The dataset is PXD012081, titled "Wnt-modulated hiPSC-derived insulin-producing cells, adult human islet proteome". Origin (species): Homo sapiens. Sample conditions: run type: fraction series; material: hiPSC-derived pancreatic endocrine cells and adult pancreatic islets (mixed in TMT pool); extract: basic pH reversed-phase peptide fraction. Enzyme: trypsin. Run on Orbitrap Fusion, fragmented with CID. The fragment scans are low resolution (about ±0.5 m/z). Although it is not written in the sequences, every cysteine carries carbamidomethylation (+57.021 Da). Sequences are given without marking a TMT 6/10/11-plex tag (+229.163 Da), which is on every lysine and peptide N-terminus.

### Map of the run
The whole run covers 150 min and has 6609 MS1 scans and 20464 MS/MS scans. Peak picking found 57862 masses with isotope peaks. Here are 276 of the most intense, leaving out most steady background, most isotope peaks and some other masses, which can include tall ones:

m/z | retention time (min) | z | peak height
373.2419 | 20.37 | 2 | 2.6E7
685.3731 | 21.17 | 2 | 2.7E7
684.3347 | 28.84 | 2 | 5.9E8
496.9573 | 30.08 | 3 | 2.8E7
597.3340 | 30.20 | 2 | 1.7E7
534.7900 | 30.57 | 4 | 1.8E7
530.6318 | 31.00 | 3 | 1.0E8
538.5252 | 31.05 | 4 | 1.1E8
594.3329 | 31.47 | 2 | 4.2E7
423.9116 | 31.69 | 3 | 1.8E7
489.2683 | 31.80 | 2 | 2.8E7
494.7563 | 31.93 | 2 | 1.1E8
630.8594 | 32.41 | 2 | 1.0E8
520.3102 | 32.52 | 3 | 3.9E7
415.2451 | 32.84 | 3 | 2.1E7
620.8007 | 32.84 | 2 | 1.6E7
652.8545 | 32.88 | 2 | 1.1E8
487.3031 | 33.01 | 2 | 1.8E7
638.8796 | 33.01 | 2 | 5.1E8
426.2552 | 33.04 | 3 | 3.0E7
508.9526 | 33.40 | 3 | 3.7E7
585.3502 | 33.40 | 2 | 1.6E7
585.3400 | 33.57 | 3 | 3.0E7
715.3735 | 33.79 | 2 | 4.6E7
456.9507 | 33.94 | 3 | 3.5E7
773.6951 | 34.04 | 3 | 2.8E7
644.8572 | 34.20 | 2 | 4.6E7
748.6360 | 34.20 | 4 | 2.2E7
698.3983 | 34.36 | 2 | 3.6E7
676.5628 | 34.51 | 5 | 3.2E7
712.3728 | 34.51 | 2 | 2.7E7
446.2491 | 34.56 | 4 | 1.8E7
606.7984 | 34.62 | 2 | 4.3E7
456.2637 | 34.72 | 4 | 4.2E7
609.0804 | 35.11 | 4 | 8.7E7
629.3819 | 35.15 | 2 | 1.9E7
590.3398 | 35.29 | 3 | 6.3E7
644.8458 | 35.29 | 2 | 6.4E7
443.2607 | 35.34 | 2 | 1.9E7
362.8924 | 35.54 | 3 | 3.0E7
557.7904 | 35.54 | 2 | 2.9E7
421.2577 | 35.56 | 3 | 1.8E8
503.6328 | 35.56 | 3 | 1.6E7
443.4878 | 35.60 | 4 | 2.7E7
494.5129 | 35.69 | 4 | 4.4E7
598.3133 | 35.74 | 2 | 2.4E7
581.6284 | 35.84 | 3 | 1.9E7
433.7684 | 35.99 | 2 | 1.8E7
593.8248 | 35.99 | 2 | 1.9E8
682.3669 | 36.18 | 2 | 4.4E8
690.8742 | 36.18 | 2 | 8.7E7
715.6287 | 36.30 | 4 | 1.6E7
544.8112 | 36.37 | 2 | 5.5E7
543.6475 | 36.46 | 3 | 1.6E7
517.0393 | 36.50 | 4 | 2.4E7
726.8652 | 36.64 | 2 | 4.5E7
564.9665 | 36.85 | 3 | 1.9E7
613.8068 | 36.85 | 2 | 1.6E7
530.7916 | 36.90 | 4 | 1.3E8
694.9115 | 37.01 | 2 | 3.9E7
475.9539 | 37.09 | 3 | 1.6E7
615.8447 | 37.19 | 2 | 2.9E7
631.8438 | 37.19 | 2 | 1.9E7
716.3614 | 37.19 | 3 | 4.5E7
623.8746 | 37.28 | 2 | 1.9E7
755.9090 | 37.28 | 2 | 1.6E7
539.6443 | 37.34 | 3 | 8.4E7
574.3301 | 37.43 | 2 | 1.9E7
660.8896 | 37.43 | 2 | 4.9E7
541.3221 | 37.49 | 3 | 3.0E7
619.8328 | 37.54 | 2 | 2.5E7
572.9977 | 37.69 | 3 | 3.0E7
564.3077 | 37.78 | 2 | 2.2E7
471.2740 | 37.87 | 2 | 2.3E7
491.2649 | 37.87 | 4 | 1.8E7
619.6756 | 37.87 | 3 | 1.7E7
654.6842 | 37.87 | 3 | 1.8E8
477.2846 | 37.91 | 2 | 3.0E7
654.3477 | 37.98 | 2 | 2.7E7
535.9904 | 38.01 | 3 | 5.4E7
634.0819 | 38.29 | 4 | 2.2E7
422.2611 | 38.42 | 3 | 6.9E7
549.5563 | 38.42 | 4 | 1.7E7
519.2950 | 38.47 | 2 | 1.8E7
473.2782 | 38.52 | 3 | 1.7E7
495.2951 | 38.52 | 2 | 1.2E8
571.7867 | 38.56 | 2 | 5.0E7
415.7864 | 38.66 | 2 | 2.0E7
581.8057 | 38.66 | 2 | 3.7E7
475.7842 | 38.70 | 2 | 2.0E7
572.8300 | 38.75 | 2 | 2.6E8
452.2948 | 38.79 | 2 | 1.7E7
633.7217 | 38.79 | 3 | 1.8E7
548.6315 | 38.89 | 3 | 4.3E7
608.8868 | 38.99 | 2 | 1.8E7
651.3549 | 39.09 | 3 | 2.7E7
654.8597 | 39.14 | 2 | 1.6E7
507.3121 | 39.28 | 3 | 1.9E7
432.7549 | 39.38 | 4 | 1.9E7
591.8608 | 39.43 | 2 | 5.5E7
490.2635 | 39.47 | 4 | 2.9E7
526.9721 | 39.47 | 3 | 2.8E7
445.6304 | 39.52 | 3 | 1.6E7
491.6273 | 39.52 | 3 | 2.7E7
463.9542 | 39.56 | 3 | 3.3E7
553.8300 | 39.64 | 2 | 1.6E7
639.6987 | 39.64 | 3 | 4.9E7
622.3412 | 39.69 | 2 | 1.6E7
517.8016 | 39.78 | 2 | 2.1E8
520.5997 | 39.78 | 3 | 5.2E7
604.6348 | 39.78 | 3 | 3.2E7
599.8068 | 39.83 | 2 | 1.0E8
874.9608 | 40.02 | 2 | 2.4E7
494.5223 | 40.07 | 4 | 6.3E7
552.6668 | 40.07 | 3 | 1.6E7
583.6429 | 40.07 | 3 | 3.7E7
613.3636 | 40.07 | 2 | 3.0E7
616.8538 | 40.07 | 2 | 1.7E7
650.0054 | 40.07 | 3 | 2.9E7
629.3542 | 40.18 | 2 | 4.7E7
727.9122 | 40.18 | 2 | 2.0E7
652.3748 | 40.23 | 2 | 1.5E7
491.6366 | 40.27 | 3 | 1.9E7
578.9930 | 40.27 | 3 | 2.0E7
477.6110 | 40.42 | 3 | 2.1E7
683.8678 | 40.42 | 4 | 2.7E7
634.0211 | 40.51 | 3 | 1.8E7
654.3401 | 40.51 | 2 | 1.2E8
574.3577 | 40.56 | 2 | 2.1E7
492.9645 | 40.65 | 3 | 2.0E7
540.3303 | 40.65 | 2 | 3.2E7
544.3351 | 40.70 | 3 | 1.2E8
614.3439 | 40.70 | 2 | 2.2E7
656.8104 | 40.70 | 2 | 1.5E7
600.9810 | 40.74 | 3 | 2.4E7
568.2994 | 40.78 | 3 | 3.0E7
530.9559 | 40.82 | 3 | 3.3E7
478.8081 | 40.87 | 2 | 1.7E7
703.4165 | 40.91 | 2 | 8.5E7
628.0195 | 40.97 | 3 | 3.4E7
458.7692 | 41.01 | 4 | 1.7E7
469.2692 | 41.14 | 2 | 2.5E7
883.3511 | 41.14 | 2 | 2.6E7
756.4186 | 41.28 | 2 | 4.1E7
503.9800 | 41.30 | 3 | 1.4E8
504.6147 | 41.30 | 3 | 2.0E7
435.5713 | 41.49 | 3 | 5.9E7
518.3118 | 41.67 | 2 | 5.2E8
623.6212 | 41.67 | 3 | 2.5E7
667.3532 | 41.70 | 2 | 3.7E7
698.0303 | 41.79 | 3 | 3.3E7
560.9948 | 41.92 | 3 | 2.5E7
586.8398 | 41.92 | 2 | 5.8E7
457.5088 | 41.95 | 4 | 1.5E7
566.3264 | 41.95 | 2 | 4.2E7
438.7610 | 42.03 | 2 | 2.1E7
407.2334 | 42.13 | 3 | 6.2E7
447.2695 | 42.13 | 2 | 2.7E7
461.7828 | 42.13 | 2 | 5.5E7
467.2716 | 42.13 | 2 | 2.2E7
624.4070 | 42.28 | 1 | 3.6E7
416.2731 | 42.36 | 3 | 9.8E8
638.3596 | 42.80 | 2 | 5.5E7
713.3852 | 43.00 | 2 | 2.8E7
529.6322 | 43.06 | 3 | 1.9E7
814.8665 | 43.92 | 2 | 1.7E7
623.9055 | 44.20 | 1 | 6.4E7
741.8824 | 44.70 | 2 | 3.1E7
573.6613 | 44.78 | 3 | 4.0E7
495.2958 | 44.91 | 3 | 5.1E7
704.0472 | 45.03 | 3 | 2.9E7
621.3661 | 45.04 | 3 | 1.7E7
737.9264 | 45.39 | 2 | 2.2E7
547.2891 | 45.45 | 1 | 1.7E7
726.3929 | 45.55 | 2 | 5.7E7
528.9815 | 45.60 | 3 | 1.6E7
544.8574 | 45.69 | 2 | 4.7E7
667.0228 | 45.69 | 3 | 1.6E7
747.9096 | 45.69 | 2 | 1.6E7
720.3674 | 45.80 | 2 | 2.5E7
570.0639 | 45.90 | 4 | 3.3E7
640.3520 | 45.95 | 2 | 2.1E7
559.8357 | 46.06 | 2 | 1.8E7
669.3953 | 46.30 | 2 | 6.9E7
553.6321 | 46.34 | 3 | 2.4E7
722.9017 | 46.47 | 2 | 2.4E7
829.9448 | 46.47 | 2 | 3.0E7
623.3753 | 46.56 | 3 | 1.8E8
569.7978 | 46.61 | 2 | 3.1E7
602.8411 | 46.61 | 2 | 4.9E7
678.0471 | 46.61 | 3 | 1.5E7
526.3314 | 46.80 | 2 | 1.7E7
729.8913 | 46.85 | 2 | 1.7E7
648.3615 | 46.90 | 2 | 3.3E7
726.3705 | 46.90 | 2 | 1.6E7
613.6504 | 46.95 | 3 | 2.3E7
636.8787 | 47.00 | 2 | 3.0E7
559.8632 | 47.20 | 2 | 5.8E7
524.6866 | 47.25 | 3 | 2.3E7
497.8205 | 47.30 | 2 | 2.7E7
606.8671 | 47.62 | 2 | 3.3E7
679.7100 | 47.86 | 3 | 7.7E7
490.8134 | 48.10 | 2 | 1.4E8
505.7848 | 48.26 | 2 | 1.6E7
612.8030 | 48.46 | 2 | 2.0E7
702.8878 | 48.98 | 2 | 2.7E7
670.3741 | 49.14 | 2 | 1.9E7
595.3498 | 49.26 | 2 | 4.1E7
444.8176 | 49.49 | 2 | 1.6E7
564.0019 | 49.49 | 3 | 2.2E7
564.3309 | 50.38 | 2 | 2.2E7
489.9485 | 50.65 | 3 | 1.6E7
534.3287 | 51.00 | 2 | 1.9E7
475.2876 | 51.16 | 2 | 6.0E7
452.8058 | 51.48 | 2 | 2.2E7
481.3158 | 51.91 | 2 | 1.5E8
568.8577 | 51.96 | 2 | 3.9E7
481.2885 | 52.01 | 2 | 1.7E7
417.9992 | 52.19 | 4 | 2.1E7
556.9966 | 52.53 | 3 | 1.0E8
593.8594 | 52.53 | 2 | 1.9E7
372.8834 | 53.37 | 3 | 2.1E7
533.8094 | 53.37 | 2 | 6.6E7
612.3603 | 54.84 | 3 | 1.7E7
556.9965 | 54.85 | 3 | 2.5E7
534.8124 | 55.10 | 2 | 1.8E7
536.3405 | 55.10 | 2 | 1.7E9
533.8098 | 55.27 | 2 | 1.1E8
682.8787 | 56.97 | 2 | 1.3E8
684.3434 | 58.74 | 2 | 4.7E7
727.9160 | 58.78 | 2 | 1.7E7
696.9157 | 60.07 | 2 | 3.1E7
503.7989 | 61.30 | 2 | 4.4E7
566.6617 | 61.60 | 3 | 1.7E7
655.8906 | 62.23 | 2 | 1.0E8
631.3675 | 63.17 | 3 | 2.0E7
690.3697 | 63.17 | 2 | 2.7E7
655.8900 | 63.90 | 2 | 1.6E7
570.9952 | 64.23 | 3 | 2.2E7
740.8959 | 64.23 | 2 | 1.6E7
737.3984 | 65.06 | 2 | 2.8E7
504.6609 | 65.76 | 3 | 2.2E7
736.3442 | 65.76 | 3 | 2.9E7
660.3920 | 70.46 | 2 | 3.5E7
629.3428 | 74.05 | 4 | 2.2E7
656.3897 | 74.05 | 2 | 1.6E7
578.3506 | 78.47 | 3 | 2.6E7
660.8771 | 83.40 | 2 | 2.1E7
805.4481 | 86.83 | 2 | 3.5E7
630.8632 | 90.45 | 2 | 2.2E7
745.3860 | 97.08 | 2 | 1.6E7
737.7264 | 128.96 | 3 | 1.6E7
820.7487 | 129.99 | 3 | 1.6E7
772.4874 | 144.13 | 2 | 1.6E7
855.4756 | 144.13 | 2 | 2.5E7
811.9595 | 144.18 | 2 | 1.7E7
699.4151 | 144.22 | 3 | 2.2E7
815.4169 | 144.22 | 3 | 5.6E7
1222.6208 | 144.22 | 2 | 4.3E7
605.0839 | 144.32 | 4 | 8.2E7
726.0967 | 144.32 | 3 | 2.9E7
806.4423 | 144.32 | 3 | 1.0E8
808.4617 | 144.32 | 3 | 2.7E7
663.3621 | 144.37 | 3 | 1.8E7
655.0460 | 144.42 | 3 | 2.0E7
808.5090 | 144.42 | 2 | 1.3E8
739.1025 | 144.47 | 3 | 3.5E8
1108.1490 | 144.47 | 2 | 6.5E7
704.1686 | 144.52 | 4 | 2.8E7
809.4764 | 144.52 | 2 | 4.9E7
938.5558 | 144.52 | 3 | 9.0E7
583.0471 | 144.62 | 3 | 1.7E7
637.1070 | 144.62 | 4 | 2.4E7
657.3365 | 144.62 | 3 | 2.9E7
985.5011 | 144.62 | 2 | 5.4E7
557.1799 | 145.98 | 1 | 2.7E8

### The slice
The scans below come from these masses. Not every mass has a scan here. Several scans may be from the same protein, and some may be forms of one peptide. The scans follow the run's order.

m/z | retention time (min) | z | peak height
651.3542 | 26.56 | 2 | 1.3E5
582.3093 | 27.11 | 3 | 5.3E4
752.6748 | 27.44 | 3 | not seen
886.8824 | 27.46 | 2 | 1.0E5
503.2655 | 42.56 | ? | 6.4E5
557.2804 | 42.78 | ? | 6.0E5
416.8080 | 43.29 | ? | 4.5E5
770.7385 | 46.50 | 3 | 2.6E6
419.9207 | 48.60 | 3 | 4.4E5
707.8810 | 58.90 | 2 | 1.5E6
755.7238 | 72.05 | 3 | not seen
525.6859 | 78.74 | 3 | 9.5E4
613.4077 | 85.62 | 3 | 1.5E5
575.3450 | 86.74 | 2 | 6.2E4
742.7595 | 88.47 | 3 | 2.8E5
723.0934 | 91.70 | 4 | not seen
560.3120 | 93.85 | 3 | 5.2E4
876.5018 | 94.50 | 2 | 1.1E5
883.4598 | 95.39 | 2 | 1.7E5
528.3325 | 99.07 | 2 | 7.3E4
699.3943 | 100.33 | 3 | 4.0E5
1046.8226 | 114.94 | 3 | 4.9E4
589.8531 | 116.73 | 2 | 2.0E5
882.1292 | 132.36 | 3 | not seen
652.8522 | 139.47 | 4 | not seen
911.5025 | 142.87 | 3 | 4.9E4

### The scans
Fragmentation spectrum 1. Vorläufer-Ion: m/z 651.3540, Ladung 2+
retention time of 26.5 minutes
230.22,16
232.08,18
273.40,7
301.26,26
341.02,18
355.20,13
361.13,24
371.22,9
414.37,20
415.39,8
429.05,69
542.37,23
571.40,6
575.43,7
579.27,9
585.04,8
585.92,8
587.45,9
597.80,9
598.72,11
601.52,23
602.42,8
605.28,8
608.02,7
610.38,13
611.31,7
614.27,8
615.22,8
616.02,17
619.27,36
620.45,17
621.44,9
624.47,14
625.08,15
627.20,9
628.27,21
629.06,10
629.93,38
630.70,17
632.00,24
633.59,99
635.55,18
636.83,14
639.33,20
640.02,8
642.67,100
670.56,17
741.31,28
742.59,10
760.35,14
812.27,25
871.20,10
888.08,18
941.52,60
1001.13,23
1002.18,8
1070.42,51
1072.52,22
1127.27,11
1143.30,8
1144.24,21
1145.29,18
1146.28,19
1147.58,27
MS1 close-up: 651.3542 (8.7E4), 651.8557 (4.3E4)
What each peak is: 232.08 is y2+, 301.26 is b1+, 361.13 is y3+, 414.37 is b2+, 415.39 is b2+ iso1, 542.37 is b3+, 614.27 is y6-H2O+, 615.22 is y6-NH3+, 632.00 is y6+, 642.67 is precursor-H2O++, 741.31 is b5+, 760.35 is y7+, 812.27 is b6+, 871.20 is y8-NH3+, 888.08 is y8+, 941.52 is b7+, 1070.42 is b8+
Proposed peptide: ALQQAAEEGR, 99%

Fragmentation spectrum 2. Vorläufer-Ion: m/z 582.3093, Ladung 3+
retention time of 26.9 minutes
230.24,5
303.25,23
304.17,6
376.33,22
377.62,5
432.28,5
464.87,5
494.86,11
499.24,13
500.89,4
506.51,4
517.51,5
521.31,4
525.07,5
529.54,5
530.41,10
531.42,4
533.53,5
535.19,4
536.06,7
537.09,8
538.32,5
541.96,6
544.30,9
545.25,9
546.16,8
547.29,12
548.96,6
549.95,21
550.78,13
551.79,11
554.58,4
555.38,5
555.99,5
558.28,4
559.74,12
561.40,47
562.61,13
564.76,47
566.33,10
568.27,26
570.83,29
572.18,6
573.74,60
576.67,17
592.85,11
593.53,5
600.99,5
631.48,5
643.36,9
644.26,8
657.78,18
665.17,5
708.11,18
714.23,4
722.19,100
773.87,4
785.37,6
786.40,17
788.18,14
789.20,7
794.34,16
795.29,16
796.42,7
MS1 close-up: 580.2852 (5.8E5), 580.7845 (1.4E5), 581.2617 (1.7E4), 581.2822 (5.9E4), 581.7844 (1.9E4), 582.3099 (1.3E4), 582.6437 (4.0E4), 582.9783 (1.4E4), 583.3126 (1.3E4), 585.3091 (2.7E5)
What each peak is: 303.25 is y2+, 432.28 is y3+, 530.41 is b3+, 531.42 is b3+ iso1, 544.30 is y4-NH3+, 561.40 is y4+, 576.67 is precursor-H2O+++, 592.85 is b9++, 643.36 is b4+, 657.78 is b10++, 708.11 is y12++, 722.19 is b11++, 786.40 is b12++
Proposed peptide: TQALAQARDEEQR, 99%

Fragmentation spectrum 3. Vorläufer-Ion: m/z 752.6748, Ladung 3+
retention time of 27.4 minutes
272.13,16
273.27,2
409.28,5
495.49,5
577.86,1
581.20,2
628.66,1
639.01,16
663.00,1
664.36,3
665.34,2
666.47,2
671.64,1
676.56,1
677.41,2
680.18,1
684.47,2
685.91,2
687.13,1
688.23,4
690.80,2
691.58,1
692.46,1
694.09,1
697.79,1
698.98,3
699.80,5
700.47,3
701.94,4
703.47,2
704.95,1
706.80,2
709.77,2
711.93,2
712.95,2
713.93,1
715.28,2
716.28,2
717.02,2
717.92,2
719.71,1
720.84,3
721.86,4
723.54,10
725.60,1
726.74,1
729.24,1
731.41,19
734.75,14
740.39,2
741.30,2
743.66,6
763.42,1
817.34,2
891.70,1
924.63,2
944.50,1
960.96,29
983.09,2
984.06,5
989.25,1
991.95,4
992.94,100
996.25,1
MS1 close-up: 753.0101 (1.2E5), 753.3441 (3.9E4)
What each peak is: 272.13 is y2+, 495.49 is b5++, 684.47 is b2-H2O+, 740.39 is b10-H2O++, 984.06 is b15-H2O++, 992.94 is b15++
Proposed peptide: KDDGDSM[+15.9949]CGGPGMSDPR, 50% or KDDGDSMCGGPGM[+15.9949]SDPR, 40%

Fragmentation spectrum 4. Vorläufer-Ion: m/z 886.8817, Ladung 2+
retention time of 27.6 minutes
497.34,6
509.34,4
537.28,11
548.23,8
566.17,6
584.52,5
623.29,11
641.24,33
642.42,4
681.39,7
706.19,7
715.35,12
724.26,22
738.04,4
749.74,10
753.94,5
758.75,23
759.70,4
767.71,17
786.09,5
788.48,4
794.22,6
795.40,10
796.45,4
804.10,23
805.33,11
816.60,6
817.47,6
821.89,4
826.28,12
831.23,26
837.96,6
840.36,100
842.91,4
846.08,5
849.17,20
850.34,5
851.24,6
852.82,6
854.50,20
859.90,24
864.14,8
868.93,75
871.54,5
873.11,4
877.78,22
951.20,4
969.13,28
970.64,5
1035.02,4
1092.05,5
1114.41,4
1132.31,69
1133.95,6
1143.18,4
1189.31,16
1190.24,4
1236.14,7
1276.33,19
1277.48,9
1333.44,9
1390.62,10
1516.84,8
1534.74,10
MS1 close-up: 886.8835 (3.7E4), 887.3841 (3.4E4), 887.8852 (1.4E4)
What each peak is: 509.34 is a3+, 537.28 is b3+, 641.24 is y8+, 642.42 is y8+ iso1, 681.39 is b5+, 786.09 is y9-H2O+, 795.40 is b7+, 796.45 is b7+ iso1, 804.10 is y9+, 854.50 is a8+, 873.11 is y10-H2O+, 877.78 is precursor-H2O++, 951.20 is b9-H2O+, 969.13 is b9+, 1114.41 is b10-H2O+, 1132.31 is b10+, 1189.31 is b11+, 1190.24 is b11+ iso1, 1276.33 is b12+, 1277.48 is b12+ iso1, 1333.44 is b13+, 1390.62 is b14+, 1534.74 is b16+
Proposed peptide: GSYGSGGSSYGSGGGSYG, 99%

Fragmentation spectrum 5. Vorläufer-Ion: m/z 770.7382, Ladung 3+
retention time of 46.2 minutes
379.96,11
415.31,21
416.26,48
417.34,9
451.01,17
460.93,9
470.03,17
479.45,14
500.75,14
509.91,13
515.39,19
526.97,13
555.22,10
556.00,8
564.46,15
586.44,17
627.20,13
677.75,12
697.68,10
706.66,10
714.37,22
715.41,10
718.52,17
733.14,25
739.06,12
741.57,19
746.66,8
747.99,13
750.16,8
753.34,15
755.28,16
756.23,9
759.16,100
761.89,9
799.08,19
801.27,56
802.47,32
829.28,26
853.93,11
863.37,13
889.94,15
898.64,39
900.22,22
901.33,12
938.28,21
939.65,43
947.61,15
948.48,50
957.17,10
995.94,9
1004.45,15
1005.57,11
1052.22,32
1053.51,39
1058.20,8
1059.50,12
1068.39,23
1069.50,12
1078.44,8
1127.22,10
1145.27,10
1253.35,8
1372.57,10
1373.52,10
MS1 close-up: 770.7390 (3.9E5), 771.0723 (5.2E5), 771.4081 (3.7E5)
What each peak is: 416.26 is y3+, 417.34 is y3+ iso1, 515.39 is y4+ or b3+, 526.97 is y9++, 564.46 is b11-H2O++, 586.44 is y5+, 677.75 is y12++ or b13-H2O++, 714.37 is y6+, 715.41 is y6+ iso1, 741.57 is y14++, 755.28 is b14++, 799.08 is b15++, 801.27 is y7+, 802.47 is y7+ iso1, 829.28 is b7+, 863.37 is b16++, 898.64 is y18++ or b17++, 900.22 is b8+, 901.33 is b8+ iso1, 938.28 is y8+, 1004.45 is b19++, 1052.22 is y9+, 1068.39 is b20++, 1372.57 is b13+, 1373.52 is b13+ iso1
Proposed peptide: ADVGGEAAGTSINHSQAVLQR, 99%

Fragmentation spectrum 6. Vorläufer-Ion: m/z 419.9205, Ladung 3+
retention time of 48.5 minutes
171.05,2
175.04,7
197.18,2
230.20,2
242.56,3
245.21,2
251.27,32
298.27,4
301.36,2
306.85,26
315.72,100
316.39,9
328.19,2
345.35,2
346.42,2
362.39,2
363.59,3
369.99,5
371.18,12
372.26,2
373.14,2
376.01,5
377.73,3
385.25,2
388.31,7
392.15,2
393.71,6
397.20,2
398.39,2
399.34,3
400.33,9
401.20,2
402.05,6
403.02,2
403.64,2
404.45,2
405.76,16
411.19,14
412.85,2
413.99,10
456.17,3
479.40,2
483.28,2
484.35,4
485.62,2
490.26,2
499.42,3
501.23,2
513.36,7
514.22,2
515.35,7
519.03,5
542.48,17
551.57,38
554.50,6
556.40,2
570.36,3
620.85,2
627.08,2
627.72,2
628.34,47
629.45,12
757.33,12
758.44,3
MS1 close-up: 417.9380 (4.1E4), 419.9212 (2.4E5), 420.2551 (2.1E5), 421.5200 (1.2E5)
What each peak is: 175.04 is y1+, 251.27 is y4++, 301.36 is b1+, 306.85 is y5-H2O++, 315.72 is y5++, 371.18 is y3-NH3+, 388.31 is y3+, 400.33 is b2+, 401.20 is b2+ iso1, 413.99 is precursor-H2O+++, 501.23 is y4+, 513.36 is b3+, 514.22 is b3+ iso1, 542.48 is b8++, 628.34 is b4+, 629.45 is b4+ iso1, 757.33 is b5+, 758.44 is b5+ iso1
Proposed peptide: AVLDELGRR, 99%

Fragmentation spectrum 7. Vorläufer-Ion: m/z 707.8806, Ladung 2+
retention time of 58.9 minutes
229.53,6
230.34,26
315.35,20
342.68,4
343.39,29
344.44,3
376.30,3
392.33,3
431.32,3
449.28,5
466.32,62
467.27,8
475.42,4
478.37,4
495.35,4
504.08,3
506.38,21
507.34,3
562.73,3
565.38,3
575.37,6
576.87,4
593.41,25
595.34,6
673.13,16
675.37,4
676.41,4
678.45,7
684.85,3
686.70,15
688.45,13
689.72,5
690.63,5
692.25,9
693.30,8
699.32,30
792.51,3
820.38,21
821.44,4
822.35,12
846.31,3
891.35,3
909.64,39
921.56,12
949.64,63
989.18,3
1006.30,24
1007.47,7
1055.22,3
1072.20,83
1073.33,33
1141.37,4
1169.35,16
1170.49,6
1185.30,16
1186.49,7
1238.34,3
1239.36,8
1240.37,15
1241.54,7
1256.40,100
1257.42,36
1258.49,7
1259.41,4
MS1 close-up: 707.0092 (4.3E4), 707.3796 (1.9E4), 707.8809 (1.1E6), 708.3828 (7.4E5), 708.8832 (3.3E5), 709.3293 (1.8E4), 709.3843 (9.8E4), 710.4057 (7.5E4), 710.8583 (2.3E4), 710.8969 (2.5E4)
What each peak is: 315.35 is a1+, 343.39 is b1+, 392.33 is y3-NH3+, 449.28 is y4-NH3+, 466.32 is y4+, 467.27 is y4+ iso1, 478.37 is a2+, 506.38 is b2+, 507.34 is b2+ iso1, 565.38 is a3+, 575.37 is b3-H2O+, 593.41 is b3+, 595.34 is y5+, 678.45 is a4+, 688.45 is b4-H2O+, 692.25 is y6-NH3+, 792.51 is a5+, 820.38 is b5+, 821.44 is b5+ iso1, 822.35 is y7+, 891.35 is y8-H2O+, 909.64 is y8+, 921.56 is a6+, 949.64 is b6+, 1006.30 is b7+, 1007.47 is b7+ iso1, 1072.20 is y9+, 1073.33 is y9+ iso1, 1169.35 is b8+, 1170.49 is b8+ iso1
Proposed peptide: IYSLNEGYAR, 99%

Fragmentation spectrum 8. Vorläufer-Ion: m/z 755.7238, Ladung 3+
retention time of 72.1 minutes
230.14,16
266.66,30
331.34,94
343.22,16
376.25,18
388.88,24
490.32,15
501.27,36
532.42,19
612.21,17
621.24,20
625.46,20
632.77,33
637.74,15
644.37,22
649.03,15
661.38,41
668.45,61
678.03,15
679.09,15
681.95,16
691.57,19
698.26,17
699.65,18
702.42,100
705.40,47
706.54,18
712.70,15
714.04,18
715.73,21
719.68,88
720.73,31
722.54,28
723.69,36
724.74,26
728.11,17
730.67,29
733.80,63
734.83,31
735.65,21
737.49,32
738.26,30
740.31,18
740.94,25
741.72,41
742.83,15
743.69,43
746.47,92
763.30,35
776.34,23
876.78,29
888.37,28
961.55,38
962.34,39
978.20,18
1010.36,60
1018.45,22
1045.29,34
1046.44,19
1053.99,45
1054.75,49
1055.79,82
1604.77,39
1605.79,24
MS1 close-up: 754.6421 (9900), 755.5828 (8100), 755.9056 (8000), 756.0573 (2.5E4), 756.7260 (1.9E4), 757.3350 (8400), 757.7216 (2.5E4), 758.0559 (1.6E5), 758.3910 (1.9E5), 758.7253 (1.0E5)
What each peak is: 266.66 is y2++, 331.34 is y3++, 343.22 is b1+, 388.88 is y4++, 490.32 is b2+, 532.42 is y2+, 644.37 is y8++ or y3-NH3+, 661.38 is y3+, 763.30 is b5+, 776.34 is y4+, 888.37 is y13++, 962.34 is y14++, 978.20 is b7+, 1010.36 is y6+, 1604.77 is b12+, 1605.79 is b12+ iso1
Proposed peptide: IFGTDSQYNAYN[+0.9840]EKR, 98%

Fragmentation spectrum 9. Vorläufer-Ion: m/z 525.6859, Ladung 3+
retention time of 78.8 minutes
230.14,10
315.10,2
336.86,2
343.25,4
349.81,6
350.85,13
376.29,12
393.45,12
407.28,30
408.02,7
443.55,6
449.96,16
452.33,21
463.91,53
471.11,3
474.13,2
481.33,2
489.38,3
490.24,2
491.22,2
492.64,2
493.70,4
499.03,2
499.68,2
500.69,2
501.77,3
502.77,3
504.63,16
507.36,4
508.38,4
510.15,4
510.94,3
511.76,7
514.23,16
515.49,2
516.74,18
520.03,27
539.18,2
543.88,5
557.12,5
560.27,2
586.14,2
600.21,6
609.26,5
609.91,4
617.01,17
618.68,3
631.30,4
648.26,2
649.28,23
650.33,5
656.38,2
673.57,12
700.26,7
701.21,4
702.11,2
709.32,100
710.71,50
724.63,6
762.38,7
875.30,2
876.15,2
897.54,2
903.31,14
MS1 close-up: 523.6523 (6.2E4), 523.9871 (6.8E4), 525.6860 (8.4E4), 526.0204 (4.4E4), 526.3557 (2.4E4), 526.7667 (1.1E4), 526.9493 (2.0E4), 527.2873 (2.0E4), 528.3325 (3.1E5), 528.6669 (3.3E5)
What each peak is: 315.10 is a1+, 343.25 is b1+, 350.85 is b2++, 376.29 is y1+, 407.28 is b3++, 463.91 is b4++, 617.01 is y7++, 649.28 is y4+, 650.33 is y4+ iso1, 762.38 is y5+
Proposed peptide: IKLIEGSK, 99%

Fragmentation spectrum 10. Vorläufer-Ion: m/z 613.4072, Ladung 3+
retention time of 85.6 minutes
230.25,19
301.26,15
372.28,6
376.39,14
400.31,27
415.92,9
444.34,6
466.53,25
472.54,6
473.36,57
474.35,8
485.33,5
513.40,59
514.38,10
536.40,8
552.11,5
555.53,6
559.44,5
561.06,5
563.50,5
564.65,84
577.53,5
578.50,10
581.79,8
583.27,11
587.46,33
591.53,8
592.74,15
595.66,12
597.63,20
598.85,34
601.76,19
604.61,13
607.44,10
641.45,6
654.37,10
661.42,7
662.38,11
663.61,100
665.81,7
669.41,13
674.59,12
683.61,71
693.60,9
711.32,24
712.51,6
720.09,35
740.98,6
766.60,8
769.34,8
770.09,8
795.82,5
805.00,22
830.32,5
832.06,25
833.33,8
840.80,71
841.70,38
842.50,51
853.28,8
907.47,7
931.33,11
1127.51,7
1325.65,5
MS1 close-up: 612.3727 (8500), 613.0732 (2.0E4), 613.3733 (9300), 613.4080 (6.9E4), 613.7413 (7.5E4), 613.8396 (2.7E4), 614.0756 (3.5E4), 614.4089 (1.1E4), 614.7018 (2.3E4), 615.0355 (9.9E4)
What each peak is: 301.26 is b1+, 372.28 is a2+, 376.39 is y1+, 400.31 is b2+, 415.92 is y3++, 466.53 is y4++, 473.36 is y2+, 474.35 is y2+ iso1, 485.33 is a3+, 513.40 is b3+, 514.38 is b3+ iso1, 555.53 is y6-H2O++, 564.65 is y6++, 607.44 is precursor-H2O+++, 663.61 is y8++, 674.59 is b9-H2O++, 683.61 is b9++, 720.09 is y9++, 907.47 is b7+
Proposed peptide: AVLPTPVTKPK, 99%

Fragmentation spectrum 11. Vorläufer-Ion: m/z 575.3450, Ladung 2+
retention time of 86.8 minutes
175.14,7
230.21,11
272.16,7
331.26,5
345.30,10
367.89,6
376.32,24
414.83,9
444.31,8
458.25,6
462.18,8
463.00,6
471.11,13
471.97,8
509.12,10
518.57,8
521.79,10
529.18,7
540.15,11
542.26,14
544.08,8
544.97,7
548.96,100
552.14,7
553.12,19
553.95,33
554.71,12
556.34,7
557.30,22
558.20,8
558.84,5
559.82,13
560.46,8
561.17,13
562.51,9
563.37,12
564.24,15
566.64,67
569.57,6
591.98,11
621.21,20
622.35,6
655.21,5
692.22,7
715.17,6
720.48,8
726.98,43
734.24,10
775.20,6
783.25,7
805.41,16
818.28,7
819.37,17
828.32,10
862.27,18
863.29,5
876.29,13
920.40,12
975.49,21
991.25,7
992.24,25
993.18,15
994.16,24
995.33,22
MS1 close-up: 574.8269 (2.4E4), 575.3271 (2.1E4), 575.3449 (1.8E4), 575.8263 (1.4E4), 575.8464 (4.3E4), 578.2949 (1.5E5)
What each peak is: 175.14 is y1+, 345.30 is b1+, 458.25 is b2+, 529.18 is y4+, 566.64 is precursor-H2O++, 621.21 is b3+, 622.35 is b3+ iso1, 692.22 is y5+, 734.24 is b4+, 805.41 is y6+, 862.27 is b5+, 863.29 is b5+ iso1, 975.49 is b6+
Proposed peptide: DLYLQLR, 98%

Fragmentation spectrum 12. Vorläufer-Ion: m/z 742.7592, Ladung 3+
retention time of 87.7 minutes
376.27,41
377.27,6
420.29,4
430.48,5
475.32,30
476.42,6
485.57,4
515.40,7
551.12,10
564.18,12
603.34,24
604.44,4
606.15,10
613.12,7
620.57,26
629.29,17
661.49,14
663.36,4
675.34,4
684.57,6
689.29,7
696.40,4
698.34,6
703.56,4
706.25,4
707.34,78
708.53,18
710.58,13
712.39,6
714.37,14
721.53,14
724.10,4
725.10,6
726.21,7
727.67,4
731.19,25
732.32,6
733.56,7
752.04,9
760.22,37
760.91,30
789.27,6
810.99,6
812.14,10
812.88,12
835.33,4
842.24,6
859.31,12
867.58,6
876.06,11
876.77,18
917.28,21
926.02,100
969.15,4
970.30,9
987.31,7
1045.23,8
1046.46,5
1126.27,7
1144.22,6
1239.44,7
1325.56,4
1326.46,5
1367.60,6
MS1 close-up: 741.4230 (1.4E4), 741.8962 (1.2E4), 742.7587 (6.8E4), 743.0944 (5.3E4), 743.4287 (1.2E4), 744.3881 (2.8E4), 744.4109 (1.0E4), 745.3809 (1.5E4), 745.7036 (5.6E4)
What each peak is: 376.27 is y1+, 377.27 is y1+ iso1, 475.32 is y2+, 476.42 is y2+ iso1, 551.12 is y7++, 564.18 is b8++, 603.34 is y3+, 604.44 is y3+ iso1, 620.57 is b9++, 663.36 is y9++, 675.34 is b10-H2O++, 684.57 is b10++, 689.29 is b4-H2O+, 707.34 is b4+, 708.53 is b4+ iso1, 714.37 is y4-NH3+, 752.04 is y11-NH3++, 760.22 is y11++, 810.99 is y12++, 812.88 is b12++, 876.77 is b13++, 926.02 is b14++, 1367.60 is b10+
Proposed peptide: QTFTPPPQLQQQQVK, 99%

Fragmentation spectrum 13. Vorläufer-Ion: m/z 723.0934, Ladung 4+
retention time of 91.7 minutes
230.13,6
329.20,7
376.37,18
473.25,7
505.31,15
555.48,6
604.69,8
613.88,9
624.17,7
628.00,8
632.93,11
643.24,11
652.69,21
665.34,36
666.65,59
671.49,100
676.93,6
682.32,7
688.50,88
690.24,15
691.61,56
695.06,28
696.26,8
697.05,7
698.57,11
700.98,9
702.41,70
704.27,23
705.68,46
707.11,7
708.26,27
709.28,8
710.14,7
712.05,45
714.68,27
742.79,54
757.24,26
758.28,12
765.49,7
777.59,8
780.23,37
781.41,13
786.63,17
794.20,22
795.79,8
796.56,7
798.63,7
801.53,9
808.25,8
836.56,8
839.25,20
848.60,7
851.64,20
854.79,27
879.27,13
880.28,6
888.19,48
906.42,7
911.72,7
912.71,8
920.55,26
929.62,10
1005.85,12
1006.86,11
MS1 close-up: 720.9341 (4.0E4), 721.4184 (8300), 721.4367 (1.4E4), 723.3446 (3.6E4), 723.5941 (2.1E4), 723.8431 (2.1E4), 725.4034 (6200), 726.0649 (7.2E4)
What each peak is: 329.20 is b1+, 376.37 is y1+, 505.31 is y2+, 665.34 is y3+, 700.98 is y10-H2O++, 704.27 is b16+++, 712.05 is y15+++, 757.24 is b5+, 758.28 is b5+ iso1, 780.23 is y4+, 781.41 is y4+ iso1, 794.20 is b11++, 836.56 is y12++, 851.64 is b12++, 879.27 is y5+, 880.28 is y5+ iso1, 929.62 is y13++, 1005.85 is b15++
Proposed peptide: VPESDFQWPRDDHGDVDCEK, 99%

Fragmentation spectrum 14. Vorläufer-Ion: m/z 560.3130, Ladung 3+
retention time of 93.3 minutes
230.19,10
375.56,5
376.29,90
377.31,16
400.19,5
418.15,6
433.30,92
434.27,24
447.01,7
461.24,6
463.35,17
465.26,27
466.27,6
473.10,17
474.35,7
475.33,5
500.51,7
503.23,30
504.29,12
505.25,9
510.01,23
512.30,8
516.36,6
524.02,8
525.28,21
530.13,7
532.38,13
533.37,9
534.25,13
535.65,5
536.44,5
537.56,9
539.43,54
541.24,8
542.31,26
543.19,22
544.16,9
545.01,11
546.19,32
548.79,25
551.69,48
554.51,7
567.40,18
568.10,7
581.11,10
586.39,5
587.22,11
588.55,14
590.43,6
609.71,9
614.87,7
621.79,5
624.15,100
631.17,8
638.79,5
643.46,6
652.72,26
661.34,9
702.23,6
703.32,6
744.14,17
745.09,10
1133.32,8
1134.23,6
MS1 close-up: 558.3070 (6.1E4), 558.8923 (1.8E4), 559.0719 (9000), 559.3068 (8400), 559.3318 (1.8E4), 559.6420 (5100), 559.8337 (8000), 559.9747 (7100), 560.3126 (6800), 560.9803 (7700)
What each peak is: 376.29 is y1+, 377.31 is y1+ iso1, 433.30 is y2+, 434.27 is y2+ iso1, 465.26 is b6-H2O++, 474.35 is b6++, 503.23 is b2+, 504.29 is b2+ iso1, 510.01 is b7++, 546.19 is y3+, 554.51 is precursor-H2O+++, 567.40 is b8++, 614.87 is b9-H2O++, 624.15 is b9++, 652.72 is b10++, 661.34 is y4+
Proposed peptide: CIPPSYADLGK, 99%

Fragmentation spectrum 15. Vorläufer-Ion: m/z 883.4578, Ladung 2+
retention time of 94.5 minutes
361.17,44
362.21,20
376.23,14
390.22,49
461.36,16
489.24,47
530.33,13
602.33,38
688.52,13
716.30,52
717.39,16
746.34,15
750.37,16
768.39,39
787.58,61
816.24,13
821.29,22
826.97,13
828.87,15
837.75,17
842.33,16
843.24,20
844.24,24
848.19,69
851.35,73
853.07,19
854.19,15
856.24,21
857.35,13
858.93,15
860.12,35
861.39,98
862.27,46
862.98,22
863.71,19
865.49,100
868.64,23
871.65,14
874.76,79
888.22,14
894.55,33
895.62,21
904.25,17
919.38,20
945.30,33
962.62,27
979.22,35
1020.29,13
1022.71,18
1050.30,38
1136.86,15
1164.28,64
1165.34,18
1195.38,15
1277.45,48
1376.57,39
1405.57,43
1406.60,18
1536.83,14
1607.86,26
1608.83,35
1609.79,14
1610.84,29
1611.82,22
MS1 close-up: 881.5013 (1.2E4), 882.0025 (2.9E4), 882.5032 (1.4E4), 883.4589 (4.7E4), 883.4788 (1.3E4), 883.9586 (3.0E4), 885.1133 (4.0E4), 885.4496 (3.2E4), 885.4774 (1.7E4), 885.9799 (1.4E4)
What each peak is: 361.17 is y3+, 390.22 is b1+, 489.24 is b2+, 602.33 is b3+, 716.30 is b4+, 717.39 is b4+ iso1, 821.29 is y7+, 874.76 is precursor-H2O++, 888.22 is b6+, 945.30 is b7+, 979.22 is y9+, 1050.30 is y10+, 1164.28 is y11+, 1165.34 is y11+ iso1, 1277.45 is y12+, 1376.57 is y13+, 1405.57 is b11+, 1406.60 is b11+ iso1
Proposed peptide: CVINATGPFTDSVR, 99%

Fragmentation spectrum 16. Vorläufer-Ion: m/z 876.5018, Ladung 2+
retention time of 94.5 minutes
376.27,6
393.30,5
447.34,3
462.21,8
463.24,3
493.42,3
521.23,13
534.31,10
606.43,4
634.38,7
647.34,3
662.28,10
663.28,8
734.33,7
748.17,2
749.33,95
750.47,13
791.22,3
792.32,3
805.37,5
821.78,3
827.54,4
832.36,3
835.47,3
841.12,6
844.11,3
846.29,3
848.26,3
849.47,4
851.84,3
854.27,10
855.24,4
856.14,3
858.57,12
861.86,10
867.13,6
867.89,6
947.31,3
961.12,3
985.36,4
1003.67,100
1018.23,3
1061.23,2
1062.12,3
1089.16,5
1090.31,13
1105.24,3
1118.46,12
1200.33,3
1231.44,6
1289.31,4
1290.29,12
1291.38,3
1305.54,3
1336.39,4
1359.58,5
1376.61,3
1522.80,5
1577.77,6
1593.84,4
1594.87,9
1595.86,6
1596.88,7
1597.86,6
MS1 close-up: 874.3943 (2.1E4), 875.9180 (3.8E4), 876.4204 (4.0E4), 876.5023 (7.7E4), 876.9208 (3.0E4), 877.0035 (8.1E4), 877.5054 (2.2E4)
What each peak is: 376.27 is y1+, 393.30 is b1+, 447.34 is y2+, 521.23 is b2+, 534.31 is y3+, 606.43 is a3+, 634.38 is b3+, 647.34 is y4+, 734.33 is y5+, 749.33 is b4+, 750.47 is b4+ iso1, 805.37 is y6+, 846.29 is b5+, 1003.67 is y8+, 1118.46 is y9+, 1305.54 is b10+, 1376.61 is b11+
Proposed peptide: YQLDPTASISAK, 99%

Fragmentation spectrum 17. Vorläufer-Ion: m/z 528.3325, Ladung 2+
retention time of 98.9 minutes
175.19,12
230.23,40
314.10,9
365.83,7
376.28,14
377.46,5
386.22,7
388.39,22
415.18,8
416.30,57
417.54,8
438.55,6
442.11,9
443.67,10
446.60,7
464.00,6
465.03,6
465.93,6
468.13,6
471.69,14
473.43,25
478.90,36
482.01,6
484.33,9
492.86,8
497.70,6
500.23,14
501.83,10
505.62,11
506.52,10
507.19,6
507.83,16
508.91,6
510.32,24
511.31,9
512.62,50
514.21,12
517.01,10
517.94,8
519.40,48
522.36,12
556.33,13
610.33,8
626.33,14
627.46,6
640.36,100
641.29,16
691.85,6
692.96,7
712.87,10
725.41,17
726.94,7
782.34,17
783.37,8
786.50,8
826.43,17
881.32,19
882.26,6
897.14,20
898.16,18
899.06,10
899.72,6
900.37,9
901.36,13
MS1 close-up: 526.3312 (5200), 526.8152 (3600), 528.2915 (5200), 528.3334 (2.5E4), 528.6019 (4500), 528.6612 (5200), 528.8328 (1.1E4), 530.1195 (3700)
What each peak is: 175.19 is y1+, 314.10 is y3-NH3+, 416.30 is b1+, 519.40 is precursor-H2O++, 626.33 is b3+, 627.46 is b3+ iso1, 640.36 is y6+, 641.29 is y6+ iso1, 725.41 is b4+, 782.34 is b5+, 783.37 is b5+ iso1
Proposed peptide: WPIVGVR, 50% or something else, 50%

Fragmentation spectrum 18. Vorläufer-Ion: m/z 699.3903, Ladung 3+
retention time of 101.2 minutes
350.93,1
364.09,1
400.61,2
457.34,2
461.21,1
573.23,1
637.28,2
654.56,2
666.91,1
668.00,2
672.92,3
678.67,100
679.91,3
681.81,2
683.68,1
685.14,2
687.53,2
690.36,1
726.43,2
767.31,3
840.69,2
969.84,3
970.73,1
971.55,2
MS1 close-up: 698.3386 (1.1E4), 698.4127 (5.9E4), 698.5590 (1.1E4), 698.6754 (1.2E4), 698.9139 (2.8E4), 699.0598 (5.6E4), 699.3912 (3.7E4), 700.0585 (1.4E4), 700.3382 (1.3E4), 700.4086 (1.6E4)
What each peak is: -
Proposed peptide: no reliable match

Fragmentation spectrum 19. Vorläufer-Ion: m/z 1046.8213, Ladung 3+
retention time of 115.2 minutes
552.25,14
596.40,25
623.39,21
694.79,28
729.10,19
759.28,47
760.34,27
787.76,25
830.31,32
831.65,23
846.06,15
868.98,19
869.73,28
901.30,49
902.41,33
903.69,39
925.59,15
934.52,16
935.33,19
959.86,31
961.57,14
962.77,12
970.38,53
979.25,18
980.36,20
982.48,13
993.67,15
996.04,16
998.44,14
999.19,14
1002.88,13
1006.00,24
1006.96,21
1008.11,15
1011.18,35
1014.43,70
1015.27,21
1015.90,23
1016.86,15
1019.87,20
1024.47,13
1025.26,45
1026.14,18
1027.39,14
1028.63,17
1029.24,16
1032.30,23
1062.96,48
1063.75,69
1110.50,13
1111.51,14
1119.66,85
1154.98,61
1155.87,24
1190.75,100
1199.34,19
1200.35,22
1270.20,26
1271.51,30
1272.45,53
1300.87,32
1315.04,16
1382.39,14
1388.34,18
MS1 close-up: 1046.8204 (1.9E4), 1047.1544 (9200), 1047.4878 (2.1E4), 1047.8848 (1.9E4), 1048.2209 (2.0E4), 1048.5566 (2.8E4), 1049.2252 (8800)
What each peak is: 694.79 is b10++, 759.28 is y4+, 760.34 is y4+ iso1, 787.76 is b12++, 830.31 is y5+, 869.73 is b13++, 901.30 is y6+, 902.41 is y6+ iso1, 970.38 is b15++, 1014.43 is y7+, 1015.27 is y7+ iso1, 1062.96 is b17++, 1110.50 is b18-H2O++, 1119.66 is b18++, 1154.98 is b19++, 1190.75 is b20++, 1272.45 is b21++, 1300.87 is b22++
Proposed peptide: TWGCSHNNSDGEYMAGQLAAYGYK, 99%

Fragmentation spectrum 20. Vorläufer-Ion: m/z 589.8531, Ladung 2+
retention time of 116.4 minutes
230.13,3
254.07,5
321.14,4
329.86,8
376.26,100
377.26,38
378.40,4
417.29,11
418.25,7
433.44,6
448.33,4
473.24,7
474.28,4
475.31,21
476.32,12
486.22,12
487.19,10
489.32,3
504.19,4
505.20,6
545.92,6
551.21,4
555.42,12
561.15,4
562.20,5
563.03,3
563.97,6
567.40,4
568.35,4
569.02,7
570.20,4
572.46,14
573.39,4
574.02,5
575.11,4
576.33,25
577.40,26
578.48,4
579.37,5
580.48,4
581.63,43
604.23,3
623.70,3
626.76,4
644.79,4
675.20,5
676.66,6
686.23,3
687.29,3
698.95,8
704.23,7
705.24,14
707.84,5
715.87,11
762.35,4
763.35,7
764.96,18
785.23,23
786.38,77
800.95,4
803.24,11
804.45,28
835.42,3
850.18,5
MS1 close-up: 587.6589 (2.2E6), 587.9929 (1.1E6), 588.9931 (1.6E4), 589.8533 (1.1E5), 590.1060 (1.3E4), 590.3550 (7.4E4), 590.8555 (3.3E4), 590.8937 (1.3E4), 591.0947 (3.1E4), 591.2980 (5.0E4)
What each peak is: 376.26 is y1+, 418.25 is b2+, 475.31 is b3+, 576.33 is b4+, 786.38 is b6-NH3+
Proposed peptide: GMGTVQK, 60% or something else, 40%

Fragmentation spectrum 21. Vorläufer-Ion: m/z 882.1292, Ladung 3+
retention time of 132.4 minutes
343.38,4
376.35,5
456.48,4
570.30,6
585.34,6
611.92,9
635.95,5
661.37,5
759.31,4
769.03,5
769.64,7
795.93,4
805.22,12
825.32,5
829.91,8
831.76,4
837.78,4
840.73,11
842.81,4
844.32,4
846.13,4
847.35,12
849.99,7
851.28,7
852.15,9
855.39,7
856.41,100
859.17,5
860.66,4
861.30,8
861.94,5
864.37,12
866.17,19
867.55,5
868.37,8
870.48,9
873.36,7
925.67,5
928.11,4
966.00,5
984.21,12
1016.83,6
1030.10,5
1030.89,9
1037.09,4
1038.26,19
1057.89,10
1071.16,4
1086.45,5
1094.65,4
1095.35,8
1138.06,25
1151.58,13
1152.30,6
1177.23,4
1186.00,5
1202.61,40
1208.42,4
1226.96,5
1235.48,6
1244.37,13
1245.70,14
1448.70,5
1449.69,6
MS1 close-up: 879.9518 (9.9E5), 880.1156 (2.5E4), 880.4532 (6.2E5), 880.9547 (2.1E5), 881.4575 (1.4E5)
What each peak is: 343.38 is b1+, 456.48 is b2+, 570.30 is b3+, 585.34 is y5+, 635.95 is y11++, 870.48 is y7+, 966.00 is b15++, 1030.89 is b16++, 1038.26 is y18++, 1095.35 is y19++, 1151.58 is y20++, 1245.70 is b9+
Proposed peptide: LINPENMGFEQSGQREPLTVR, 95%

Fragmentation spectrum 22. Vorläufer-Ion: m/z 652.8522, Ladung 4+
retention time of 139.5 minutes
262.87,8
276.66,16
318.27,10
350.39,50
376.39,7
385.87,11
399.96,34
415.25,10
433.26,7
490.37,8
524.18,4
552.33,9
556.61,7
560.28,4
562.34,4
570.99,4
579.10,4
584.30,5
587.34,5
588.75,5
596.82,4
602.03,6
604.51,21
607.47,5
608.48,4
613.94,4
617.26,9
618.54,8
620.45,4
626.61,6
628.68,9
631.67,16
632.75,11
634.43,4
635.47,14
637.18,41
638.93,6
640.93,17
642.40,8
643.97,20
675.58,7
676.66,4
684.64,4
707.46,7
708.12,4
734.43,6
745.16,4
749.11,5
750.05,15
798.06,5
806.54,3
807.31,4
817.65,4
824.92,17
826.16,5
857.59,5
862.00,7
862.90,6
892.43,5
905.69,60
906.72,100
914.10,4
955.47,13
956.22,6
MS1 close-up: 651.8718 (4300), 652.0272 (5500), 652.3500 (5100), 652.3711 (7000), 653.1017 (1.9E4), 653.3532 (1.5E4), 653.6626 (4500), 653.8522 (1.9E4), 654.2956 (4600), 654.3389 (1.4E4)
What each peak is: 276.66 is b4++, 350.39 is b5++, 399.96 is b6++, 415.25 is b3+, 552.33 is b4+, 570.99 is y10++, 604.51 is y14+++, 857.59 is y13++, 905.69 is y14++, 955.47 is y15++
Proposed peptide: GAGHM[+15.9949]VPTDKPLAAFTMFSR, 95%

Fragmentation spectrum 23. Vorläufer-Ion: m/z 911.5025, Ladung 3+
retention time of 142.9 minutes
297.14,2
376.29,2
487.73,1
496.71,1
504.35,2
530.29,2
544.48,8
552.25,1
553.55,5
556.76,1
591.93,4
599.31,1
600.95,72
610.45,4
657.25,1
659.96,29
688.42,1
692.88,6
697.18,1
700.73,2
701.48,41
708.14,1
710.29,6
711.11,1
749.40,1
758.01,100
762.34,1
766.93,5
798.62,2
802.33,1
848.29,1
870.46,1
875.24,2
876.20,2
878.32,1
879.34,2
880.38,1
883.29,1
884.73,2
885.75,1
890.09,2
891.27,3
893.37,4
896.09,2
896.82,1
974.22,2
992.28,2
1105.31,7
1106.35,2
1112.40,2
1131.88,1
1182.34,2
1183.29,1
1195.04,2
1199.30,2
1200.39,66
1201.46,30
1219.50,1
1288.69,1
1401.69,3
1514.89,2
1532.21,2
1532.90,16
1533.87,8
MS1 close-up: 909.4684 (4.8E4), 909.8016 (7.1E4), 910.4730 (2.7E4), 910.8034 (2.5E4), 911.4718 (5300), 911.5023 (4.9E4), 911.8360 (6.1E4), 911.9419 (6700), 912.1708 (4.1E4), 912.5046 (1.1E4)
What each peak is: 600.95 is y9++, 659.96 is b10++, 701.48 is b11-H2O++, 710.29 is b11++, 758.01 is b12-H2O++, 766.93 is b12++, 891.27 is b6+, 992.28 is b7+, 1105.31 is b8+, 1106.35 is b8+ iso1, 1200.39 is y9+, 1201.46 is y9+ iso1, 1401.69 is b11-H2O+
Proposed peptide: AQGLYETINVTIPPGTQTDQK, 99%

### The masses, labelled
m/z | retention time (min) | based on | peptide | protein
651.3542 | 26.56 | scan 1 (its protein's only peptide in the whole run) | ALQQAAEEGR | NDN (rests on one peptide)
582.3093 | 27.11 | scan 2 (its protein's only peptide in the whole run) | TQALAQARDEEQR | TRIM65 (rests on one peptide)
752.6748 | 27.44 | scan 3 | KDDGDSM[+15.9949]CGGPGMSDPR (site uncertain) | CLASP2
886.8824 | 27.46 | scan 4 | GSYGSGGSSYGSGGGSYG | KRT1 (or a close relative), a contaminant
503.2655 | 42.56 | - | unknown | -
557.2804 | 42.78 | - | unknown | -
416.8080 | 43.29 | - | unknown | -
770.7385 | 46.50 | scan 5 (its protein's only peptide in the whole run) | ADVGGEAAGTSINHSQAVLQR | BTBD17 (rests on one peptide)
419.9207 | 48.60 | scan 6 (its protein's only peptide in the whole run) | AVLDELGRR | YBEY (rests on one peptide)
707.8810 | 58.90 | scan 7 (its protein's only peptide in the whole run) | IYSLNEGYAR | FBP1 (rests on one peptide)
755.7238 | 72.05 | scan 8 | IFGTDSQYNAYN[+0.9840]EKR | MSMO1
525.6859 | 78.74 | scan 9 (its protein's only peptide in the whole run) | IKLIEGSK | SRSF5 (rests on one peptide)
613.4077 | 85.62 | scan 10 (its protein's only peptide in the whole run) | AVLPTPVTKPK | PHF2 (rests on one peptide)
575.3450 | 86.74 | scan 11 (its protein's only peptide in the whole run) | DLYLQLR | ADAMTS17 (rests on one peptide)
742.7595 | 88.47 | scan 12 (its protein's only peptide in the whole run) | QTFTPPPQLQQQQVK | SPRR3 (rests on one peptide)
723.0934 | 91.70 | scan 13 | VPESDFQWPRDDHGDVDCEK | PHKA2
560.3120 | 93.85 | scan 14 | CIPPSYADLGK | VDAC2
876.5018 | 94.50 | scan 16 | YQLDPTASISAK | VDAC2
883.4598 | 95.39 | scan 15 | CVINATGPFTDSVR | GPD2
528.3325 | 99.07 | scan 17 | WPIVGVR (uncertain) | GPD2, if the peptide is right
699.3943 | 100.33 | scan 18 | unknown | -
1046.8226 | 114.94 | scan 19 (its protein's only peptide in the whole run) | TWGCSHNNSDGEYMAGQLAAYGYK | CDKAL1 (rests on one peptide)
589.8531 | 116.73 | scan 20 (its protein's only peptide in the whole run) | GMGTVQK (uncertain) | RPL21, if the peptide is right (rests on one peptide)
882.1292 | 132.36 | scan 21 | LINPENMGFEQSGQREPLTVR | SACS
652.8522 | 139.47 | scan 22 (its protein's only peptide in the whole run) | GAGHM[+15.9949]VPTDKPLAAFTMFSR | CTSA (rests on one peptide)
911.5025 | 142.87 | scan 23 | AQGLYETINVTIPPGTQTDQK | DNAJA3

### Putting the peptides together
- Scans 14 and 16: 2 peptides of Non-selective voltage-gated ion channel VDAC2 (VDAC2, P45880). These scans cover residues 13-23 and 236-247 of its 294 residues.